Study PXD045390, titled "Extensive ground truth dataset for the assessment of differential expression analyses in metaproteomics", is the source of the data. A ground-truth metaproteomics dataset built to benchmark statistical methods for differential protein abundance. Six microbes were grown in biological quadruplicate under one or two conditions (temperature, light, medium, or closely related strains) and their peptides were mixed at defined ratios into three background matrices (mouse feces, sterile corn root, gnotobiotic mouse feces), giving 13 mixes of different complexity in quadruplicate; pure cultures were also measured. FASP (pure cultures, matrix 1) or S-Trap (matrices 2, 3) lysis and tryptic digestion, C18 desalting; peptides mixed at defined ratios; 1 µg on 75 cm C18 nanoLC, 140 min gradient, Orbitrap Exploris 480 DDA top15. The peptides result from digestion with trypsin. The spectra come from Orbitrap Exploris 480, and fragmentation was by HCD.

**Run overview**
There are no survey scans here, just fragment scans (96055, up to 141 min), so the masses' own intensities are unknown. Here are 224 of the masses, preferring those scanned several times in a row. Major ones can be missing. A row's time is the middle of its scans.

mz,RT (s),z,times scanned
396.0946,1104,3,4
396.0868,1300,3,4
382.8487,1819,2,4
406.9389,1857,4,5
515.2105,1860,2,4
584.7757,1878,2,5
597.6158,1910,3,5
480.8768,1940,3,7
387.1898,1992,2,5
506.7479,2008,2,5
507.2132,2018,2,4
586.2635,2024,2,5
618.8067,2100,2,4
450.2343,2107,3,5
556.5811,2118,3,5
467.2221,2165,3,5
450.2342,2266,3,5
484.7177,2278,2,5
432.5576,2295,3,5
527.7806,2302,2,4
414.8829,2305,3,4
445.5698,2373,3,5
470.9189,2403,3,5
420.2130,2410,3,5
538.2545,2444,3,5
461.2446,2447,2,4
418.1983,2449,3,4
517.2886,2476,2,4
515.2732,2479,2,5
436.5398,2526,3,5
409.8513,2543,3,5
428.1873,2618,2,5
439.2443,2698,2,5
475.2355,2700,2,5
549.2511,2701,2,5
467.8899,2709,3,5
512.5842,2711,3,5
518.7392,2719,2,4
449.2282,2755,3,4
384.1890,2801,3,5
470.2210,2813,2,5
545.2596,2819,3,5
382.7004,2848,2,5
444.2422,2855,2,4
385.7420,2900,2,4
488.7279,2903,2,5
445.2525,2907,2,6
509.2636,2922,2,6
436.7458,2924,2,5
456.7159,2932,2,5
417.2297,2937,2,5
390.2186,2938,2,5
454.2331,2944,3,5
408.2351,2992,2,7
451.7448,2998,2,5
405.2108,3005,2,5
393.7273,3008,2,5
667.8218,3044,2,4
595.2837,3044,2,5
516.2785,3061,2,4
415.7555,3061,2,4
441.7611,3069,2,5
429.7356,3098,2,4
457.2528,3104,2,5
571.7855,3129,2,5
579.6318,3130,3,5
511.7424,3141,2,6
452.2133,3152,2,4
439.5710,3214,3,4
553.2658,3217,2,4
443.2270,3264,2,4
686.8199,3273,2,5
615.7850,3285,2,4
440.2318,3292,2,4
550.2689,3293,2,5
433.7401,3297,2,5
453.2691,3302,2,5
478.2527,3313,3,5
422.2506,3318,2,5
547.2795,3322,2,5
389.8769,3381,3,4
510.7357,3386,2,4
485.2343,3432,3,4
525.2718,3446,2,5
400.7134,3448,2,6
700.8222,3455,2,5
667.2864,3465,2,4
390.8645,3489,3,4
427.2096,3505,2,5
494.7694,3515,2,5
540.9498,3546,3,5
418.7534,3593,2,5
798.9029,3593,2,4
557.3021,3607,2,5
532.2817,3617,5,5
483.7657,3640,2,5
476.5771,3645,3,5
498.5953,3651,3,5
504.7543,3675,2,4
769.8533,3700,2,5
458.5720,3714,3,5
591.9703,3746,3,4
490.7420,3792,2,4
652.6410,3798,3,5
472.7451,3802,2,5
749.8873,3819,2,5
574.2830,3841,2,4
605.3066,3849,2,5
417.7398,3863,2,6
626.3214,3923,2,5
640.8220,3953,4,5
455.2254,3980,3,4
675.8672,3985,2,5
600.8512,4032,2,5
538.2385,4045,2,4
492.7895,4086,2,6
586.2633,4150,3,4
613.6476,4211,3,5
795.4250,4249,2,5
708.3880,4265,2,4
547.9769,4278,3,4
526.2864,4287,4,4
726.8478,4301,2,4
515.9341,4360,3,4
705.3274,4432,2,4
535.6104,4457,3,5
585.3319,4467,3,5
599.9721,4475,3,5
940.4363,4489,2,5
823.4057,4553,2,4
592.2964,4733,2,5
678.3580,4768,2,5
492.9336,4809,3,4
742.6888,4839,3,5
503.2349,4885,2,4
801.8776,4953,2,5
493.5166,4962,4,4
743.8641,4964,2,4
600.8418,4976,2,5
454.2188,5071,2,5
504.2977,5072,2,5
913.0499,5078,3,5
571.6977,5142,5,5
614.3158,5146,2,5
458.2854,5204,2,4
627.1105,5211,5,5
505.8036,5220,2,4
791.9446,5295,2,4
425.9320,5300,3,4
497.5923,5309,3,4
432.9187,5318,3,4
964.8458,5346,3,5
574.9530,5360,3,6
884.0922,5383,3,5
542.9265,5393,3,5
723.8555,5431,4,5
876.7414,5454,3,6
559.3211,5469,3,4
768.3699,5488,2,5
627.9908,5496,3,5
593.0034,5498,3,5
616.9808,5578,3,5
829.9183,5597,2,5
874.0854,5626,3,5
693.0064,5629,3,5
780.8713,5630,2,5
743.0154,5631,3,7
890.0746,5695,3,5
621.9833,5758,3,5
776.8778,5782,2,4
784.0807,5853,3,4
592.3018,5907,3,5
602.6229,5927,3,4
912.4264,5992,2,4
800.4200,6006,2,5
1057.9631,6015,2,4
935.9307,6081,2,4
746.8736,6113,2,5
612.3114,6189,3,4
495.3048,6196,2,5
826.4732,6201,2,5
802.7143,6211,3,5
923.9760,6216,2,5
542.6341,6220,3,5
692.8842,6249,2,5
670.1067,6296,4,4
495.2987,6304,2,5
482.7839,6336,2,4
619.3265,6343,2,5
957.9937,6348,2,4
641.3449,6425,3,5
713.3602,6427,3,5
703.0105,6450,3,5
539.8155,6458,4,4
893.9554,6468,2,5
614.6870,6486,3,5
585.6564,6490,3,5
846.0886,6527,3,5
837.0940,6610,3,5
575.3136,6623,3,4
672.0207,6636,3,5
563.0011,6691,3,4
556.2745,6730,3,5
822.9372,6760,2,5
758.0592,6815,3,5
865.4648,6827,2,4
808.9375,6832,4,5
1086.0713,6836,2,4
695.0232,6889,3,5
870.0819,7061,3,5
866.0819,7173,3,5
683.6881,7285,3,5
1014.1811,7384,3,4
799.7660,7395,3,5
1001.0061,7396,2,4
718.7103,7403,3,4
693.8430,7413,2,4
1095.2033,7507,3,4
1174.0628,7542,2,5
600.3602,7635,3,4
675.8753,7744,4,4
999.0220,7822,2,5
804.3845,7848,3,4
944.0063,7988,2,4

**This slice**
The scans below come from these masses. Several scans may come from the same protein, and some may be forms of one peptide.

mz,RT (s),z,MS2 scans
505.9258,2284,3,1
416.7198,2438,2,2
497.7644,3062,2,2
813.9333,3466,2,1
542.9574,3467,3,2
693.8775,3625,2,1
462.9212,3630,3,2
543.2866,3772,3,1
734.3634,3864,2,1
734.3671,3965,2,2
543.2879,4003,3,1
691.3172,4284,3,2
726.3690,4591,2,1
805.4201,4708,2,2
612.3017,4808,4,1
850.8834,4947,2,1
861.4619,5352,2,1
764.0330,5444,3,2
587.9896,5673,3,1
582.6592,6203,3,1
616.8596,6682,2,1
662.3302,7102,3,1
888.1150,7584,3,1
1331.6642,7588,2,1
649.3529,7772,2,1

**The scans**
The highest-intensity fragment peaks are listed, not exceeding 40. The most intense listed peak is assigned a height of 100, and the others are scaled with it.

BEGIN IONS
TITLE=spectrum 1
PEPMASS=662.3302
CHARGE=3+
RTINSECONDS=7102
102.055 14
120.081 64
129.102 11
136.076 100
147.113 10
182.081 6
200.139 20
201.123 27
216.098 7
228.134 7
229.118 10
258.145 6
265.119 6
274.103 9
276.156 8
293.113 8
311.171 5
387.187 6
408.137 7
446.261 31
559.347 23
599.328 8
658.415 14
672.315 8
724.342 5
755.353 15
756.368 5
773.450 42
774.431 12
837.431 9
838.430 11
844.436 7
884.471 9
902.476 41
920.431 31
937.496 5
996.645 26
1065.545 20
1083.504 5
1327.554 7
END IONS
Peaks accounted for: y(1) at 147.113, y(2) at 276.156, y(4) at 446.261, y(5) at 559.347, y(6) at 658.415, y(7) at 773.450, y(8) at 902.476, y(9) at 1065.545, b(2) at 229.118, b(6) at 672.315, b(7)²⁺ at 387.187, b(8) at 920.431, b(9) at 1083.504, b(11) at 1327.554, y(1)-H2O at 129.102, y(2)-H2O at 258.145, y(8)-H2O at 884.471, b(7)-H2O at 755.353, a(2) at 201.123, int KA at 200.139, int YE-CO at 265.119, int YE at 293.113, int YED at 408.137, imm E at 102.055, imm F at 120.081, imm Y at 136.076
Candidate peptides: {"DLDKAETFYEDVLGLEK": 0.99}
Protein: Glyoxalase family protein (RL0379, Q1MMD2, Rhizobium johnstonii)

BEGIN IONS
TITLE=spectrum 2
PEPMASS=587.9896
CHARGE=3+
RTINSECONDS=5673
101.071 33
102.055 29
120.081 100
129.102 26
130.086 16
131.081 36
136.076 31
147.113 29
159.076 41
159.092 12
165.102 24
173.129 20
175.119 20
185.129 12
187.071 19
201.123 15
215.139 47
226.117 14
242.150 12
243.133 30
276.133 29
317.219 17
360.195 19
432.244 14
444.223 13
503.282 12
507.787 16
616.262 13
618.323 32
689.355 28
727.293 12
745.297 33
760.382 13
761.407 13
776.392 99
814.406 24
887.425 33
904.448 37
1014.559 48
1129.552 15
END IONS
Peaks accounted for: y(1) at 175.119, y(6) at 761.407, y(9) at 1014.559, y(9)²⁺ at 507.787, b(2) at 276.133, int LM[Oxidation]V at 360.195, imm Q at 101.071, imm E at 102.055, imm F at 120.081
Candidate peptides: {"FQLM[Oxidation]VLPGVTKDEIR": 0.90}
Protein: prephenate dehydratase (RL0139, Q1MN24, Rhizobium johnstonii)
Probably co-isolated: SAEEAAGEIQSAWDGIK, charge 3, m/z 587.95; its peaks: y(1) at 147.113, b(2) at 159.076, y(3) at 317.219, y(4) at 432.244, b(7) at 616.262, y(5) at 618.323, b(8) at 745.297, y(7) at 776.392, y(8) at 904.448

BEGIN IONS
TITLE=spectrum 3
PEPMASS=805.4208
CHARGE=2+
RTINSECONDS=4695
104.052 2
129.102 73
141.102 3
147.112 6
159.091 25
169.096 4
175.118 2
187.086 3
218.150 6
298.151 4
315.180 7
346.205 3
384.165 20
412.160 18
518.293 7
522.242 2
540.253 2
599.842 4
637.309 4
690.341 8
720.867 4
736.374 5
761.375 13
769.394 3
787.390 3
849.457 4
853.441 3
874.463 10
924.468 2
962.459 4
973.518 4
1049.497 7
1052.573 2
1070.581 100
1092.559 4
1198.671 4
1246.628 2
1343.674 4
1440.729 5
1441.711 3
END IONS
Peaks accounted for: y(1) at 147.112, y(2) at 218.150, y(4) at 346.205, y(6) at 518.293, y(8) at 690.341, y(9) at 761.375, y(10) at 874.463, y(11) at 973.518, y(12) at 1070.581, y(13) at 1198.671, y(13)²⁺ at 599.842, b(4) at 412.160, b(5) at 540.253, b(6) at 637.309, b(7) at 736.374, b(8) at 849.457, b(11) at 1092.559, y(1)-H2O at 129.102, y(12)-H2O at 1052.573, b(5)-H2O at 522.242, b(13)-H2O at 1246.628, a(4) at 384.165, int WK at 315.180, imm W at 159.091
Candidate peptides: {"AN[Ammonia-loss]GWKPVIAGDTAGAAK": 0.70, "something else": 0.30}
Protein: prephenate dehydratase (RL0139, Q1MN24, Rhizobium johnstonii), if the peptide is right

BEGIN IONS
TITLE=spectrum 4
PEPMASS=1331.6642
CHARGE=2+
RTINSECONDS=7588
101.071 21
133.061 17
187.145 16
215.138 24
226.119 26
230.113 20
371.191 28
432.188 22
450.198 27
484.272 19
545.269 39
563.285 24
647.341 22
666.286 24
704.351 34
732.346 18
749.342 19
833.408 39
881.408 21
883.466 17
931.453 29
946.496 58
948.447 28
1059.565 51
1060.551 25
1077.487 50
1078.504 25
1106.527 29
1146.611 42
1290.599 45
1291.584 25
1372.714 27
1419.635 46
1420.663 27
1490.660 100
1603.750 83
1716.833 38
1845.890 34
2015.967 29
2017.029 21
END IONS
Peaks accounted for: y(7) at 833.408, y(8) at 948.447, y(9) at 1077.487, y(11) at 1290.599, y(12) at 1419.635, y(13) at 1490.660, y(14) at 1603.750, y(15) at 1716.833, y(16) at 1845.890, y(18) at 2015.967, b(4) at 371.191, b(5) at 484.272, b(6) at 647.341, b(7) at 704.351, b(9) at 946.496, b(10) at 1059.565, b(13) at 1372.714
Candidate peptides: {"LAADLYGLEIIAENVEDTENNVTR": 0.99}
Protein: prephenate dehydratase (RL0139, Q1MN24, Rhizobium johnstonii)

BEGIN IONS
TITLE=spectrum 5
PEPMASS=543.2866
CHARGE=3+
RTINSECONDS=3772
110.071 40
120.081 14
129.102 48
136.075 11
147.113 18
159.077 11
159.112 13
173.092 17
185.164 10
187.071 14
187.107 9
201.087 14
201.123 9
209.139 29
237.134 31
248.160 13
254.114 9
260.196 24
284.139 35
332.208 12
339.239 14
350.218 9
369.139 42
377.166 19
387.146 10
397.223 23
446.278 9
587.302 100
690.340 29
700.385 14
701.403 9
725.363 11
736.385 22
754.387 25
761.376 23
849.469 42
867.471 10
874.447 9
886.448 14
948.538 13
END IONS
Peaks accounted for: y(1) at 147.113, y(8) at 690.340, y(9) at 761.376, b(2) at 187.071, b(7) at 754.387, b(8) at 867.471, y(1)-H2O at 129.102, y(2)-NH3 at 201.123, a(2) at 159.077
Candidate peptides: {"AN[Deamidated]GWKPVIAGDTAGAAK": 0.90}
Protein: prephenate dehydratase (RL0139, Q1MN24, Rhizobium johnstonii)

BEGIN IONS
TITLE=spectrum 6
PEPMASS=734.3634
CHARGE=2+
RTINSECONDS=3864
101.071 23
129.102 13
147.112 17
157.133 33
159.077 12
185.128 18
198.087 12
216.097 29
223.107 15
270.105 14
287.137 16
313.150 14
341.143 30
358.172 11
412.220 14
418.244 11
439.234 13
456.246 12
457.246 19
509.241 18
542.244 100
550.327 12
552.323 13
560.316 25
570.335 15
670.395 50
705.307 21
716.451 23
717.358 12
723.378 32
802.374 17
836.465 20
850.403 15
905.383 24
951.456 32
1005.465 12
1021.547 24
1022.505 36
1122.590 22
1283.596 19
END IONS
Peaks accounted for: y(1) at 147.112, y(4) at 509.241, y(7) at 850.403, y(8) at 951.456, y(9) at 1022.505, y(12) at 1283.596, b(2) at 185.128, y(1)-H2O at 129.102, y(9)-NH3 at 1005.465, a(2) at 157.133, int ATN at 287.137
Candidate peptides: {"ALGGFATNNINM[Oxidation]TK": 0.90}
Protein: prephenate dehydratase (RL0139, Q1MN24, Rhizobium johnstonii)

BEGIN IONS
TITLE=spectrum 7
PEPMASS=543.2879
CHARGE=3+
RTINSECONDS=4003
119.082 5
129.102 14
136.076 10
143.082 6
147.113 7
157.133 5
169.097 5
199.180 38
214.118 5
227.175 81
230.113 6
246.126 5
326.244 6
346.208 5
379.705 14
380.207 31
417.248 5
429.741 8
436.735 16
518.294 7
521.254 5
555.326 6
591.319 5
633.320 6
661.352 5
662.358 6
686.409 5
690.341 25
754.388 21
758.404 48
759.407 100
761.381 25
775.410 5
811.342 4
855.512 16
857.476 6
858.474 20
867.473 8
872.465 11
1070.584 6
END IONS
The same precursor as scan 5, but 4 min later. The peaks in common include scan 5's b(7), b(8), y(1), y(8) and y(9).
Peaks accounted for: y(1) at 147.113, y(4) at 346.208, y(5) at 417.248, y(6) at 518.294, y(7) at 633.320, y(8) at 690.341, y(9) at 761.381, y(12) at 1070.584, b(7) at 754.388, b(8) at 867.473, y(1)-H2O at 129.102
Candidate peptides: {"AN[Deamidated]GWKPVIAGDTAGAAK": 0.95}
Protein: prephenate dehydratase (RL0139, Q1MN24, Rhizobium johnstonii)

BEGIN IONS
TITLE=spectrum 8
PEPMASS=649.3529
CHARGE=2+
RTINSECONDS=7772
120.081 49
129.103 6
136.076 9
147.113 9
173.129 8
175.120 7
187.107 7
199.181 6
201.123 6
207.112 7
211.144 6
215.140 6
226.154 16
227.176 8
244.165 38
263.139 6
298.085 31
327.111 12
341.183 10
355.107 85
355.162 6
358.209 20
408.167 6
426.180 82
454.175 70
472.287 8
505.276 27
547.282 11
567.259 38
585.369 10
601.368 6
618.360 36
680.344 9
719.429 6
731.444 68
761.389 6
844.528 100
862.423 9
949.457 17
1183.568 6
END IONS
Peaks accounted for: y(1) at 147.113, y(2) at 244.165, y(3) at 358.209, y(4) at 505.276, y(5) at 618.360, y(6) at 731.444, y(7) at 844.528, b(3) at 298.085, b(4) at 355.107, b(5) at 454.175, b(6) at 567.259, b(7) at 680.344, y(1)-H2O at 129.103, y(2)-H2O at 226.154, y(3)-NH3 at 341.183, a(4) at 327.111, a(5) at 426.180, int LL-CO at 199.181, int LL at 227.176, imm F at 120.081
Candidate peptides: {"C[Pyro-carbamidomethyl]GPGVLLIFNPK": 0.70, "something else": 0.30}
Protein: Glyoxalase family protein (RL0379, Q1MMD2, Rhizobium johnstonii), if the peptide is right

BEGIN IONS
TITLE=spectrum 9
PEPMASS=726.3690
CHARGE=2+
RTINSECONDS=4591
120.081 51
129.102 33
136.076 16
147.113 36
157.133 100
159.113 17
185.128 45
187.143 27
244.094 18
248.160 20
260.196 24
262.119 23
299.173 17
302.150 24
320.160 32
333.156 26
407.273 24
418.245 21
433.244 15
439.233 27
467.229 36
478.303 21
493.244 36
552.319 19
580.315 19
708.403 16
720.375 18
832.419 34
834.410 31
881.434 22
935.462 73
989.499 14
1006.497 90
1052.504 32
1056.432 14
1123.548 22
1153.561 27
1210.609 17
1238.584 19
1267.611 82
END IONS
Against scan 6, the neutral mass is about 15.99 Da lighter. Shared peaks include that scan's b(2) and y(1). Moved by the same mass: that scan's y(4) to 493.244, y(7) to 834.410, y(8) to 935.462, y(9) to 1006.497, y(12) to 1267.611.
Peaks accounted for: y(1) at 147.113, y(2) at 248.160, y(4) at 493.244, y(6) at 720.375, y(7) at 834.410, y(8) at 935.462, y(9) at 1006.497, y(10) at 1153.561, y(12) at 1267.611, b(2) at 185.128, b(4) at 299.173, y(1)-H2O at 129.102, a(2) at 157.133, int GGF at 262.119, int FAT-H2O at 302.150, int FAT at 320.160, int GGFA at 333.156, imm F at 120.081
Candidate peptides: {"ALGGFATNNINMTK": 0.99}
Protein: prephenate dehydratase (RL0139, Q1MN24, Rhizobium johnstonii)

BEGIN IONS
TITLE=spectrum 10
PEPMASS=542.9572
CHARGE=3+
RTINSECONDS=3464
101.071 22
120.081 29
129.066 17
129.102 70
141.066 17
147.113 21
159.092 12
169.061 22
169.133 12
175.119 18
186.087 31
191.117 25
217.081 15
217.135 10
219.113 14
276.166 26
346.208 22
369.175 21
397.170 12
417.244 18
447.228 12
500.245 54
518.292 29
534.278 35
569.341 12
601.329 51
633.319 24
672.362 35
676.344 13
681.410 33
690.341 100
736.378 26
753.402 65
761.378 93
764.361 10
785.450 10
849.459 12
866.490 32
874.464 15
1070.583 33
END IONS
Against scan 5, this peptide measures about 0.99 Da lighter. Recurring here: scan 5's y(1), y(8) and y(9). Moved by the same mass: that scan's b(2) to 186.087, b(7) to 753.402, b(8) to 866.490.
Peaks accounted for: y(1) at 147.113, y(4) at 346.208, y(5) at 417.244, y(6) at 518.292, y(7) at 633.319, y(8) at 690.341, y(9) at 761.378, y(10) at 874.464, y(12) at 1070.583, b(2) at 186.087, b(7) at 753.402, b(8) at 866.490, y(1)-H2O at 129.102, b(2)-NH3 at 169.061, b(7)-NH3 at 736.378, b(8)-NH3 at 849.459, int AG-CO at 101.071, int AG at 129.066, int DT at 217.081, imm W at 159.092
Candidate peptides: {"ANGWKPVIAGDTAGAAK": 0.99}
Protein: prephenate dehydratase (RL0139, Q1MN24, Rhizobium johnstonii)

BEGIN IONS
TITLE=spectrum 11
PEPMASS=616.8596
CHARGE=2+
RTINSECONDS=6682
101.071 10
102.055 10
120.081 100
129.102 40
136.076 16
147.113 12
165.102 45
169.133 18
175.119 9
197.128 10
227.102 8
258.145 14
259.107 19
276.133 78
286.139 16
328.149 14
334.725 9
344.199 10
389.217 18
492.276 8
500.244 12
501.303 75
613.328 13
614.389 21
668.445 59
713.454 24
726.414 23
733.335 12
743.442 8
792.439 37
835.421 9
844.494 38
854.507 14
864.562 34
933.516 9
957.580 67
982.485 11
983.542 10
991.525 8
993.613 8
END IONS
Peaks accounted for: y(1) at 147.113, y(5) at 501.303, y(6) at 614.389, y(7) at 713.454, y(8) at 844.494, y(9) at 957.580, b(2) at 276.133, b(3) at 389.217, y(1)-H2O at 129.102, b(2)-NH3 at 259.107, int GVT at 258.145, int LMV at 344.199, imm Q at 101.071, imm F at 120.081
Candidate peptides: {"FQLMVLPGVTK": 0.99}
Protein: prephenate dehydratase (RL0139, Q1MN24, Rhizobium johnstonii)
Probably co-isolated: RLDDILKEPVPLALVR, charge 3, m/z 616.37; its peaks: y(1) at 175.119, b(4) at 500.244, b(5) at 613.328, y(6) at 668.445, b(6) at 726.414, b(7) at 854.507, y(8) at 864.562, y(9) at 993.613

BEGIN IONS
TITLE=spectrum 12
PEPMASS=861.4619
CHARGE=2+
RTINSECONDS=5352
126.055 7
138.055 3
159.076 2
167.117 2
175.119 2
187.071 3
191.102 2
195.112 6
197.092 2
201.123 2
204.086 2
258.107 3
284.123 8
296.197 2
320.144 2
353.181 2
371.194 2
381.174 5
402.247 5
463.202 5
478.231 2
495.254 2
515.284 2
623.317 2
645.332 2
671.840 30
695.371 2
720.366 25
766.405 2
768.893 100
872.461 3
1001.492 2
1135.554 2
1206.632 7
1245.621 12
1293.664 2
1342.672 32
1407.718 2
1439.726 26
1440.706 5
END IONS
Peaks accounted for: no ion series assigned
Candidate peptides: unassigned
Several fragments fit a peptide of similar m/z: DAPPPPFEQVQDQVR, charge 2, m/z 861.93; its peaks: y(1) at 175.119, b(2) at 187.071, b(3) at 284.123, b(4) at 381.174, y(3) at 402.247, b(5) at 478.231, y(5) at 645.332, y(7) at 872.461, y(10) at 1245.621, y(11) at 1342.672, y(12) at 1439.726

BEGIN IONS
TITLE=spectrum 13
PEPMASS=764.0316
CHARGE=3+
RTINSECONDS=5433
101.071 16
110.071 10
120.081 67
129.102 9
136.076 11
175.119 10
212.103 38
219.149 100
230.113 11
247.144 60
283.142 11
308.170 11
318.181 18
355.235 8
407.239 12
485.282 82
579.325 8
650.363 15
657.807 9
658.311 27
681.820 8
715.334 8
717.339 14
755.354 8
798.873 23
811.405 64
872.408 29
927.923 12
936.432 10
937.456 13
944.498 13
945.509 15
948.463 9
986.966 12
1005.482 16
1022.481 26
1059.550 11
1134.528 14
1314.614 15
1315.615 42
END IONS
Peaks accounted for: y(1) at 175.119, y(4) at 485.282, y(7) at 811.405, y(8) at 948.463, y(9) at 1005.482, y(10) at 1134.528, y(12)²⁺ at 681.820, y(13)²⁺ at 717.339, y(14)²⁺ at 798.873, y(15)²⁺ at 872.408, y(16)²⁺ at 936.432, y(17)²⁺ at 986.966, y(17)³⁺ at 658.311, y(18)²⁺ at 1022.481, b(2) at 247.144, b(3) at 318.181, y(16)-NH3²⁺ at 927.923, a(2) at 219.149, int PN at 212.103, int TQ at 230.113, imm Q at 101.071, imm H at 110.071, imm F at 120.081, imm Y at 136.076
Candidate peptides: {"FVATQFYADIEGHPNDPNVR": 0.99}
Protein: prephenate dehydratase (RL0139, Q1MN24, Rhizobium johnstonii)

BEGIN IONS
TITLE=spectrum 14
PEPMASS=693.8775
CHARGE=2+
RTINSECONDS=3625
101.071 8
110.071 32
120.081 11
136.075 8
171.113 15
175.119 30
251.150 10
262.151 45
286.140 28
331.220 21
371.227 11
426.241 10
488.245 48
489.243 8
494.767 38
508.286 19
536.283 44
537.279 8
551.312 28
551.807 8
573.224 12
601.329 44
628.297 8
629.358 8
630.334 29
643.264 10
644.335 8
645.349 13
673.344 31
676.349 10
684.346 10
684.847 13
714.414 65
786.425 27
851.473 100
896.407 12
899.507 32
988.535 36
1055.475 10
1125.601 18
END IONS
Peaks accounted for: y(1) at 175.119, y(2) at 262.151, y(4) at 488.245, y(5) at 601.329, y(6) at 714.414, y(7) at 851.473, y(7)²⁺ at 426.241, y(8) at 988.535, y(8)²⁺ at 494.767, y(9)²⁺ at 551.312, b(2) at 171.113, b(3) at 286.140, b(5) at 536.283, b(6) at 673.344, b(7) at 786.425, b(8) at 899.507, b(10) at 1125.601, a(5) at 508.286, a(6) at 645.349, int IH at 251.150, imm H at 110.071
Candidate peptides: {"VADIHHLLPESR": 0.99}
Protein: prephenate dehydratase (RL0139, Q1MN24, Rhizobium johnstonii)

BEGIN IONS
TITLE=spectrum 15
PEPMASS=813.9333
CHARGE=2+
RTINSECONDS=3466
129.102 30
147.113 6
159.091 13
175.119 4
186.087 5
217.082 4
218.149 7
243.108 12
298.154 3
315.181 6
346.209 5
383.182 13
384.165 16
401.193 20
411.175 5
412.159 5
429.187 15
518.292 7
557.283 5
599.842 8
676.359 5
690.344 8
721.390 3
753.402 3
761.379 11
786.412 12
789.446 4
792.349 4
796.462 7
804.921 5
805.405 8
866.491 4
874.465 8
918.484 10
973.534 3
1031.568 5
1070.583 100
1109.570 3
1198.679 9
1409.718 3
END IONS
Same neutral mass as scan 10, in a different charge state and at about the same time. The peaks in common include scan 10's b(8), y(1), y(4), y(6), y(8), y(9), y(10) and y(12).
Peaks accounted for: y(1) at 147.113, y(2) at 218.149, y(4) at 346.209, y(6) at 518.292, y(8) at 690.344, y(9) at 761.379, y(10) at 874.465, y(11) at 973.534, y(12) at 1070.583, y(13) at 1198.679, y(13)²⁺ at 599.842, y(15)²⁺ at 721.390, b(2) at 186.087, b(3) at 243.108, b(4) at 429.187, b(5) at 557.283, b(7) at 753.402, b(8) at 866.491, b(11) at 1109.570, b(15) at 1409.718, y(1)-H2O at 129.102, b(4)-H2O at 411.175, b(4)-NH3 at 412.159, a(4) at 401.193, p-H2O²⁺ at 804.921, int WK at 315.181, imm W at 159.091
Candidate peptides: {"ANGWKPVIAGDTAGAAK": 0.99}
Protein: prephenate dehydratase (RL0139, Q1MN24, Rhizobium johnstonii)
Probably co-isolated: TDTDYIEIGKSEGAK, charge 2, m/z 813.89; its peaks: b(2) at 217.082, y(7) at 676.359, y(8) at 789.446, y(9) at 918.484, y(10) at 1031.568

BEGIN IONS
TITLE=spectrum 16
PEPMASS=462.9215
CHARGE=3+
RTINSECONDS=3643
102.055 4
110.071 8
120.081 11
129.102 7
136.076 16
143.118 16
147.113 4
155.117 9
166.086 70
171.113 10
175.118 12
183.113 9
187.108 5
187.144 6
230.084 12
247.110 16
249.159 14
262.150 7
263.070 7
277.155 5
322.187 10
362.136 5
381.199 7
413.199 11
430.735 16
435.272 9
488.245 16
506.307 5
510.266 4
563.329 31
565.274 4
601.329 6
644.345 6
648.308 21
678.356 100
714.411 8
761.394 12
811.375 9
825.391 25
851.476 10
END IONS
Same neutral mass as scan 14, at another charge and at about the same time. The peaks in common include that scan's b(2), y(1), y(2), y(4), y(5), y(6) and y(7).
Peaks accounted for: y(1) at 175.118, y(2) at 262.150, y(4) at 488.245, y(5) at 601.329, y(6) at 714.411, y(7) at 851.476, y(11)²⁺ at 644.345, b(2) at 171.113, a(2) at 143.118, imm E at 102.055, imm H at 110.071
Candidate peptides: {"VADIHHLLPESR": 0.99}
Protein: prephenate dehydratase (RL0139, Q1MN24, Rhizobium johnstonii)
Probably co-isolated: VM[Oxidation]DGALFR, charge 2, m/z 462.73; its peaks: b(2) at 247.110, y(2) at 322.187, b(3) at 362.136, y(3) at 435.272, y(4) at 506.307, y(5) at 563.329, y(6) at 678.356, y(7) at 825.391

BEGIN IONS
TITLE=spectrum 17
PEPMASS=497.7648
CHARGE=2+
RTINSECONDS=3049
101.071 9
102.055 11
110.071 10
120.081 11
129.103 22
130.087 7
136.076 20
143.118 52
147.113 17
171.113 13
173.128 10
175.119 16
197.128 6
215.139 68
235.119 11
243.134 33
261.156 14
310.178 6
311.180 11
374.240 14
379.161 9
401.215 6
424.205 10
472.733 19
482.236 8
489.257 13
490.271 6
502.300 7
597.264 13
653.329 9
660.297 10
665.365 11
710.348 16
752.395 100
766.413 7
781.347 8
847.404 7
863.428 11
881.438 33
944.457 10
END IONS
Peaks accounted for: y(1) at 147.113, y(3) at 261.156, y(4) at 374.240, y(5) at 502.300, y(6) at 665.365, y(7) at 752.395, y(8) at 881.438, b(2) at 243.134, y(1)-H2O at 129.103, y(1)-NH3 at 130.087, y(8)-H2O at 863.428, a(2) at 215.139, int SYQ at 379.161, imm Q at 101.071, imm E at 102.055, imm Y at 136.076
Candidate peptides: {"LESYQLGGK": 0.99}
Protein: prephenate dehydratase (RL0139, Q1MN24, Rhizobium johnstonii)
Probably co-isolated: GLM[Oxidation]NDPHLDGSYR, charge 3, m/z 497.56; its peaks: b(2) at 171.113, y(1) at 175.119, y(4) at 482.236, y(5) at 597.264, y(6) at 710.348, y(7) at 847.404, y(8) at 944.457

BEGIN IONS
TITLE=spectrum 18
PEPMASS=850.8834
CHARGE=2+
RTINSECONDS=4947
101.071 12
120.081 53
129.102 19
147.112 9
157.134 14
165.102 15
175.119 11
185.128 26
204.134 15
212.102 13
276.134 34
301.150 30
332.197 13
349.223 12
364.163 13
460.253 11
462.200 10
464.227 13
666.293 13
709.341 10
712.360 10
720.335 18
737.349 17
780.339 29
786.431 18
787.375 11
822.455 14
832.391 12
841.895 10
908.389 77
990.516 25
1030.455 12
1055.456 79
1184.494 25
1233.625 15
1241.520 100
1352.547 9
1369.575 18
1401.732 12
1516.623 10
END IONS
Peaks accounted for: y(1) at 175.119, y(4) at 464.227, y(6) at 666.293, y(9) at 908.389, y(10) at 1055.456, y(11) at 1184.494, y(12) at 1241.520, y(13) at 1369.575, b(2) at 185.128, b(3) at 332.197, b(4) at 460.253, y(13)-NH3 at 1352.547, b(8)-H2O at 832.391, a(2) at 157.134, int FQ at 276.134, int FQGE at 462.200, imm Q at 101.071, imm F at 120.081
Candidate peptides: {"IAFQGEFGANSDMASR": 0.99}
Protein: prephenate dehydratase (RL0139, Q1MN24, Rhizobium johnstonii)

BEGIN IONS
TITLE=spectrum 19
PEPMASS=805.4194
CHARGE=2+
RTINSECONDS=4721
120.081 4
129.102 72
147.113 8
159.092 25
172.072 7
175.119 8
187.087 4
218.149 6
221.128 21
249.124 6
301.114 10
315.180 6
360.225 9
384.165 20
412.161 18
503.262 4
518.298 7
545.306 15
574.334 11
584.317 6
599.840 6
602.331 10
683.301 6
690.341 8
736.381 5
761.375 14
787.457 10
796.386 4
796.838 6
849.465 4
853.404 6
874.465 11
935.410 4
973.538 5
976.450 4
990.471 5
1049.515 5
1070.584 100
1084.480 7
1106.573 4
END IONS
Compared with scan 10, the neutral mass is about 17.03 Da lighter. Shared peaks include that scan's y(1), y(6), y(8), y(9), y(10) and y(12). Shifted by that mass: that scan's b(7) to 736.381, b(8) to 849.465.
Peaks accounted for: y(1) at 147.113, y(2) at 218.149, y(6) at 518.298, y(8) at 690.341, y(9) at 761.375, y(10) at 874.465, y(11) at 973.538, y(12) at 1070.584, y(13)²⁺ at 599.840, b(4) at 412.161, b(7) at 736.381, b(8) at 849.465, y(1)-H2O at 129.102, a(4) at 384.165, int WK at 315.180, imm W at 159.092
Candidate peptides: {"AN[Ammonia-loss]GWKPVIAGDTAGAAK": 0.70, "something else": 0.30}
Protein: prephenate dehydratase (RL0139, Q1MN24, Rhizobium johnstonii), if the peptide is right

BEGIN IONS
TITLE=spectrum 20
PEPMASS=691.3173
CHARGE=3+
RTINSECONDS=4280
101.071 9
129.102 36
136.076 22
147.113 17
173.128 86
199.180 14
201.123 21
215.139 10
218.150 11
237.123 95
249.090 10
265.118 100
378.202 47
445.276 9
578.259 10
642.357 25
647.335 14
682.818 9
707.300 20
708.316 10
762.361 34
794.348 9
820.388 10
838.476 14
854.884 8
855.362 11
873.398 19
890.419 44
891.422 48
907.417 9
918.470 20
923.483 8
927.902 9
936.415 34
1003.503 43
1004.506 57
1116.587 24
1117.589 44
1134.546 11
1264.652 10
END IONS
Peaks accounted for: y(1) at 147.113, y(2) at 218.150, y(5) at 578.259, y(6) at 707.300, y(7) at 820.388, y(8) at 907.417, y(15)²⁺ at 854.884, y(16)²⁺ at 936.415, b(2) at 201.123, b(16)²⁺ at 927.902, y(1)-H2O at 129.102, a(2) at 173.128, imm Y at 136.076
Candidate peptides: {"SIYFRDPDGNSLEC[Carbamidomethyl]AEAK": 0.90}
Protein: Glyoxalase family protein (RL0379, Q1MMD2, Rhizobium johnstonii)
Probably co-isolated: TYLLQDSDGQIK, charge 2, m/z 690.85; its peaks: b(2) at 265.118, b(3) at 378.202, y(4) at 445.276, y(6) at 647.335, y(7) at 762.361, y(8) at 890.419, y(9) at 1003.503, y(10) at 1116.587

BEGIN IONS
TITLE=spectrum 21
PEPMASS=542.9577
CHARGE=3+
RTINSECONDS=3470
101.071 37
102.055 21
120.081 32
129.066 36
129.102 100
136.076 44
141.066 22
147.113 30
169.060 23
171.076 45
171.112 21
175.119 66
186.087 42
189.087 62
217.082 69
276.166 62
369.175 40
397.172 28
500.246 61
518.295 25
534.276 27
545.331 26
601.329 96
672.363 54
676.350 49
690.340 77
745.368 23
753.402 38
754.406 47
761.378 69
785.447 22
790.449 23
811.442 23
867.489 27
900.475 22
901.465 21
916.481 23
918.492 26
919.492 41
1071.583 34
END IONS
The same neutral mass as scan 15, in a different charge state and at about the same time. Recurring here: that scan's b(2), b(7), y(1), y(6), y(8) and y(9).
Peaks accounted for: y(1) at 147.113, y(6) at 518.295, y(8) at 690.340, y(9) at 761.378, b(2) at 186.087, b(7) at 753.402, y(1)-H2O at 129.102, b(2)-NH3 at 169.060
Candidate peptides: {"ANGWKPVIAGDTAGAAK": 0.90}
Protein: prephenate dehydratase (RL0139, Q1MN24, Rhizobium johnstonii)

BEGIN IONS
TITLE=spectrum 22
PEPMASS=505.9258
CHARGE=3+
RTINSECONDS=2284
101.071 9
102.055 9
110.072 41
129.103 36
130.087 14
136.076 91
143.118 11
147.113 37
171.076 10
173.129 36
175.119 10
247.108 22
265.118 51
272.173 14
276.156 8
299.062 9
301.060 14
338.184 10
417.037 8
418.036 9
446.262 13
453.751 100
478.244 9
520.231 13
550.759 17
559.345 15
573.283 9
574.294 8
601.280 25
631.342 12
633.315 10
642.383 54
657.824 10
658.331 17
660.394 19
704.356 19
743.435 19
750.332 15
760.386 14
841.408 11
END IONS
Peaks accounted for: y(1) at 175.119, y(4) at 520.231, y(5) at 633.315, y(6) at 704.356, y(7) at 841.408, y(11)²⁺ at 658.331, b(3) at 338.184, a(2) at 173.129, imm Q at 101.071, imm H at 110.072
Candidate peptides: {"TVHSHIHALGQC[Carbamidomethyl]R": 0.99}
Protein: prephenate dehydratase (RL0139, Q1MN24, Rhizobium johnstonii)

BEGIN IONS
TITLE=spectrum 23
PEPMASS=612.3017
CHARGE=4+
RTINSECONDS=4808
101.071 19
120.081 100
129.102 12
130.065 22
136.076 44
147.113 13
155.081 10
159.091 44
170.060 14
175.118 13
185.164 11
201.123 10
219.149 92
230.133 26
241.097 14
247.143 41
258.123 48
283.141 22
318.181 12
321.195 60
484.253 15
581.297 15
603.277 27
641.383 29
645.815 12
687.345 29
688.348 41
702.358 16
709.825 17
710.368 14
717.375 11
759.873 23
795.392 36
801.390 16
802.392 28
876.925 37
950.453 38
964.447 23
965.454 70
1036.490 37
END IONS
Against scan 13, this peptide measures about 156.10 Da heavier. Recurring here: scan 13's b(2), b(3) and y(1). Moved by the same mass, divided by the ion's charge: that scan's y(4) to 641.383 (y(5) here), y(12)²⁺ to 759.873 (y(13)²⁺ here), y(13)²⁺ to 795.392 (y(14)²⁺ here), y(14)²⁺ to 876.925 (y(15)²⁺ here), y(15)²⁺ to 950.453 (y(16)²⁺ here).
Peaks accounted for: y(1) at 175.118, y(5) at 641.383, y(5)²⁺ at 321.195, y(8)²⁺ at 484.253, y(10)²⁺ at 581.297, y(11)²⁺ at 645.815, y(12)²⁺ at 702.358, y(13)²⁺ at 759.873, y(14)²⁺ at 795.392, y(15)²⁺ at 876.925, y(16)²⁺ at 950.453, b(2) at 247.143, b(3) at 318.181, a(2) at 219.149, imm Q at 101.071, imm F at 120.081, imm Y at 136.076
Candidate peptides: {"FVATQFYADIEGHPNDPNVRR": 0.99}
Protein: prephenate dehydratase (RL0139, Q1MN24, Rhizobium johnstonii)

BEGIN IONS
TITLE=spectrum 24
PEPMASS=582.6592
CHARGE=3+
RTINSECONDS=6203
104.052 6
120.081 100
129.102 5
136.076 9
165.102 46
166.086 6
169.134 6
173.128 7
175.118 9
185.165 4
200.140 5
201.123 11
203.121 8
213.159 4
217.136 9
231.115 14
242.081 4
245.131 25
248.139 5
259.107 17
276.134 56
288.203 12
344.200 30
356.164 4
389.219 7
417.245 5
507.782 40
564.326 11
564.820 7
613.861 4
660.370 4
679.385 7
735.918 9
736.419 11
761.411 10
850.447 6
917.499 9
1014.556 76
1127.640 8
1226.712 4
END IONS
Against scan 2, the neutral mass is about 15.99 Da lighter. Shared peaks include scan 2's b(2), y(1), y(6), y(9) and y(9)²⁺.
Peaks accounted for: y(1) at 175.118, y(2) at 288.203, y(3) at 417.245, y(5) at 660.370, y(6) at 761.411, y(8) at 917.499, y(9) at 1014.556, y(9)²⁺ at 507.782, y(10) at 1127.640, y(10)²⁺ at 564.326, y(11) at 1226.712, y(11)²⁺ at 613.861, y(12)²⁺ at 679.385, y(13)²⁺ at 735.918, b(2) at 276.134, b(3) at 389.219, b(2)-NH3 at 259.107, a(2) at 248.139, int VT-CO at 173.128, int VL-CO at 185.165, int VT at 201.123, int MV-CO at 203.121, int VL at 213.159, int LM-CO at 217.136, int MV at 231.115, int LM at 245.131, int LMV at 344.200, imm M at 104.052, imm F at 120.081, y(13)²⁺ isotope at 736.419
Candidate peptides: {"FQLMVLPGVTKDEIR": 0.99}
Protein: prephenate dehydratase (RL0139, Q1MN24, Rhizobium johnstonii)

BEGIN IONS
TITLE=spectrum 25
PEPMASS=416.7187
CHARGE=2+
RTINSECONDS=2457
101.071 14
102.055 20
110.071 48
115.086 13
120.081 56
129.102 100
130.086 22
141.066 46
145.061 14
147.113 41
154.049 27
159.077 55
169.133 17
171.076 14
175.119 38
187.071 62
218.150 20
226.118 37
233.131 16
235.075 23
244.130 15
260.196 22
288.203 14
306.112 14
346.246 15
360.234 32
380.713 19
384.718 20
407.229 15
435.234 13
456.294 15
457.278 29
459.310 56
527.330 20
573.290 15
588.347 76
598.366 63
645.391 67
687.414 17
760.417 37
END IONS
Peaks accounted for: y(1) at 175.119, y(4) at 456.294, y(5) at 527.330, y(6) at 598.366, b(2) at 235.075, b(3) at 306.112, b(2)-CH4SO at 171.076
Candidate peptides: {"SM[Oxidation]AALAPR": 0.90}
Protein: prephenate dehydratase (RL0139, Q1MN24, Rhizobium johnstonii)

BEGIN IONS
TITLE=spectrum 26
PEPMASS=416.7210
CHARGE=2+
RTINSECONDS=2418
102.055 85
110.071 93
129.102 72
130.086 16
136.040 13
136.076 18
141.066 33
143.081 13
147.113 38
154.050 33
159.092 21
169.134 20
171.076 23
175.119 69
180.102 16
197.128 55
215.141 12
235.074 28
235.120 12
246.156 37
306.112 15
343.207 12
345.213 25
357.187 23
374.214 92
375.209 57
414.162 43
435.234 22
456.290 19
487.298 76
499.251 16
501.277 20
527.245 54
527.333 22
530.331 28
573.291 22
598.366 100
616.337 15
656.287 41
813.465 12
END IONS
Same precursor as scan 25. The peaks in common include scan 25's b(2), b(3), y(1), y(4), y(5) and y(6).
Peaks accounted for: y(1) at 175.119, y(3) at 343.207, y(4) at 456.290, y(5) at 527.333, y(6) at 598.366, b(2) at 235.074, b(3) at 306.112, b(2)-CH4SO at 171.076
Candidate peptides: {"SM[Oxidation]AALAPR": 0.99}
Protein: prephenate dehydratase (RL0139, Q1MN24, Rhizobium johnstonii)
Probably co-isolated: HPVTPWGKPTK, charge 3, m/z 416.57; its peaks: y(1) at 147.113, b(2) at 235.120, y(3) at 345.213, b(4) at 435.234, y(5) at 530.331, y(7) at 813.465

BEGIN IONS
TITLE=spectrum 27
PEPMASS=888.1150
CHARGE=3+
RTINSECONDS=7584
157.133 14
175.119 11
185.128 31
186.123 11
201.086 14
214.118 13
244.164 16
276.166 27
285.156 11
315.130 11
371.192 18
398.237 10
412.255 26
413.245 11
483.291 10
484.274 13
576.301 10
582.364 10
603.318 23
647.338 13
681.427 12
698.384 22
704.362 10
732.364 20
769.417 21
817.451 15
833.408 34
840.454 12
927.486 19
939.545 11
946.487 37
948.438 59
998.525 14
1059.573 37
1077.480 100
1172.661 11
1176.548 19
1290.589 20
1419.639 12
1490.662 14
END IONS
The same neutral mass as scan 4, in a different charge state and at about the same time. Shared peaks include that scan's b(9), b(10), y(7), y(8), y(9), y(11), y(12) and y(13).
Peaks accounted for: y(1) at 175.119, y(2) at 276.166, y(5) at 603.318, y(6) at 732.364, y(7) at 833.408, y(8) at 948.438, y(9) at 1077.480, y(10) at 1176.548, y(11) at 1290.589, y(12) at 1419.639, y(13) at 1490.662, b(2) at 185.128, b(4) at 371.192, b(5) at 484.274, b(6) at 647.338, b(7) at 704.362, b(8) at 817.451, b(9) at 946.487, b(10) at 1059.573, b(11) at 1172.661, a(2) at 157.133, int NV-CO at 186.123, int AE at 201.086, int NV at 214.118, int AEN at 315.130
Candidate peptides: {"LAADLYGLEIIAENVEDTENNVTR": 0.99}
Protein: prephenate dehydratase (RL0139, Q1MN24, Rhizobium johnstonii)

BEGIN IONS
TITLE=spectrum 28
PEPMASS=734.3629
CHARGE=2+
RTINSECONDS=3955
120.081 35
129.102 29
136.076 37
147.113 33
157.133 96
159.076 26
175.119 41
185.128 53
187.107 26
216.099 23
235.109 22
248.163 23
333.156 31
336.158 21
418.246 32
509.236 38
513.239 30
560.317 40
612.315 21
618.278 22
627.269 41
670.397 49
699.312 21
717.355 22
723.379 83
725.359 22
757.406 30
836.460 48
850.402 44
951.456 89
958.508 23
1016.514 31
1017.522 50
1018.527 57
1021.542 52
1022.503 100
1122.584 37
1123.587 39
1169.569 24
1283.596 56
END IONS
The same precursor as scan 6, but 2 min later. Recurring here: that scan's b(2), y(1), y(4), y(7), y(8), y(9) and y(12).
Peaks accounted for: y(1) at 147.113, y(2) at 248.163, y(4) at 509.236, y(7) at 850.402, y(8) at 951.456, y(9) at 1022.503, y(10) at 1169.569, y(12) at 1283.596, b(2) at 185.128, y(1)-H2O at 129.102, a(2) at 157.133, p-H2O²⁺ at 725.359, int GGFA at 333.156, imm F at 120.081
Candidate peptides: {"ALGGFATNNINM[Oxidation]TK": 0.99}
Protein: prephenate dehydratase (RL0139, Q1MN24, Rhizobium johnstonii)

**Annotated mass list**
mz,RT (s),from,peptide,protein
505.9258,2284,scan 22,TVHSHIHALGQC[Carbamidomethyl]R,prephenate dehydratase (Q1MN24)
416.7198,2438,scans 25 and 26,SM[Oxidation]AALAPR,prephenate dehydratase (Q1MN24)
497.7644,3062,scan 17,LESYQLGGK,prephenate dehydratase (Q1MN24)
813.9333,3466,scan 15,ANGWKPVIAGDTAGAAK,prephenate dehydratase (Q1MN24)
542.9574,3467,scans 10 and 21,ANGWKPVIAGDTAGAAK,prephenate dehydratase (Q1MN24)
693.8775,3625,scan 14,VADIHHLLPESR,prephenate dehydratase (Q1MN24)
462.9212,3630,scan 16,VADIHHLLPESR,prephenate dehydratase (Q1MN24)
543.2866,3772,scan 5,AN[Deamidated]GWKPVIAGDTAGAAK,prephenate dehydratase (Q1MN24)
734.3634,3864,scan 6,ALGGFATNNINM[Oxidation]TK,prephenate dehydratase (Q1MN24)
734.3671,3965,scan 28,ALGGFATNNINM[Oxidation]TK,prephenate dehydratase (Q1MN24)
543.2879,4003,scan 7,AN[Deamidated]GWKPVIAGDTAGAAK,prephenate dehydratase (Q1MN24)
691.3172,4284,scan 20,SIYFRDPDGNSLEC[Carbamidomethyl]AEAK,Glyoxalase family protein (Q1MMD2)
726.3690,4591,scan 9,ALGGFATNNINMTK,prephenate dehydratase (Q1MN24)
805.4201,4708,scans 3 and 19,AN[Ammonia-loss]GWKPVIAGDTAGAAK (uncertain),"prephenate dehydratase (Q1MN24), if the peptide is right"
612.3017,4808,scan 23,FVATQFYADIEGHPNDPNVRR,prephenate dehydratase (Q1MN24)
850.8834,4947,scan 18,IAFQGEFGANSDMASR,prephenate dehydratase (Q1MN24)
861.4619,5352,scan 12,unknown,-
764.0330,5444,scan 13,FVATQFYADIEGHPNDPNVR,prephenate dehydratase (Q1MN24)
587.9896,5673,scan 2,FQLM[Oxidation]VLPGVTKDEIR,prephenate dehydratase (Q1MN24)
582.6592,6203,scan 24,FQLMVLPGVTKDEIR,prephenate dehydratase (Q1MN24)
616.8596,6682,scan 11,FQLMVLPGVTK,prephenate dehydratase (Q1MN24)
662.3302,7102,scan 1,DLDKAETFYEDVLGLEK,Glyoxalase family protein (Q1MMD2)
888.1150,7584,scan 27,LAADLYGLEIIAENVEDTENNVTR,prephenate dehydratase (Q1MN24)
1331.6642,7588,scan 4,LAADLYGLEIIAENVEDTENNVTR,prephenate dehydratase (Q1MN24)
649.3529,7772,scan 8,C[Pyro-carbamidomethyl]GPGVLLIFNPK (uncertain),"Glyoxalase family protein (Q1MMD2), if the peptide is right"

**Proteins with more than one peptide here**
- Scans 1 and 20: 2 peptides of Glyoxalase family protein (RL0379, Q1MMD2, Rhizobium johnstonii). These scans cover residues 17-33 and 116-133 of its 141 residues. Scan 8 may belong here too.
- Scans 2, 4, 5, 6, 7, 9, 10, 11, 13, 14, 15, 16, 17, 18, 21, 22, 23, 24, 25, 26, 27 and 28: 12 peptides of prephenate dehydratase (RL0139, Q1MN24, Rhizobium johnstonii). These scans cover residues 8-23, 64-75, 88-115, 120-136, 145-176 and 214-257 of its 284 residues. Scans 3 and 19 may belong here too.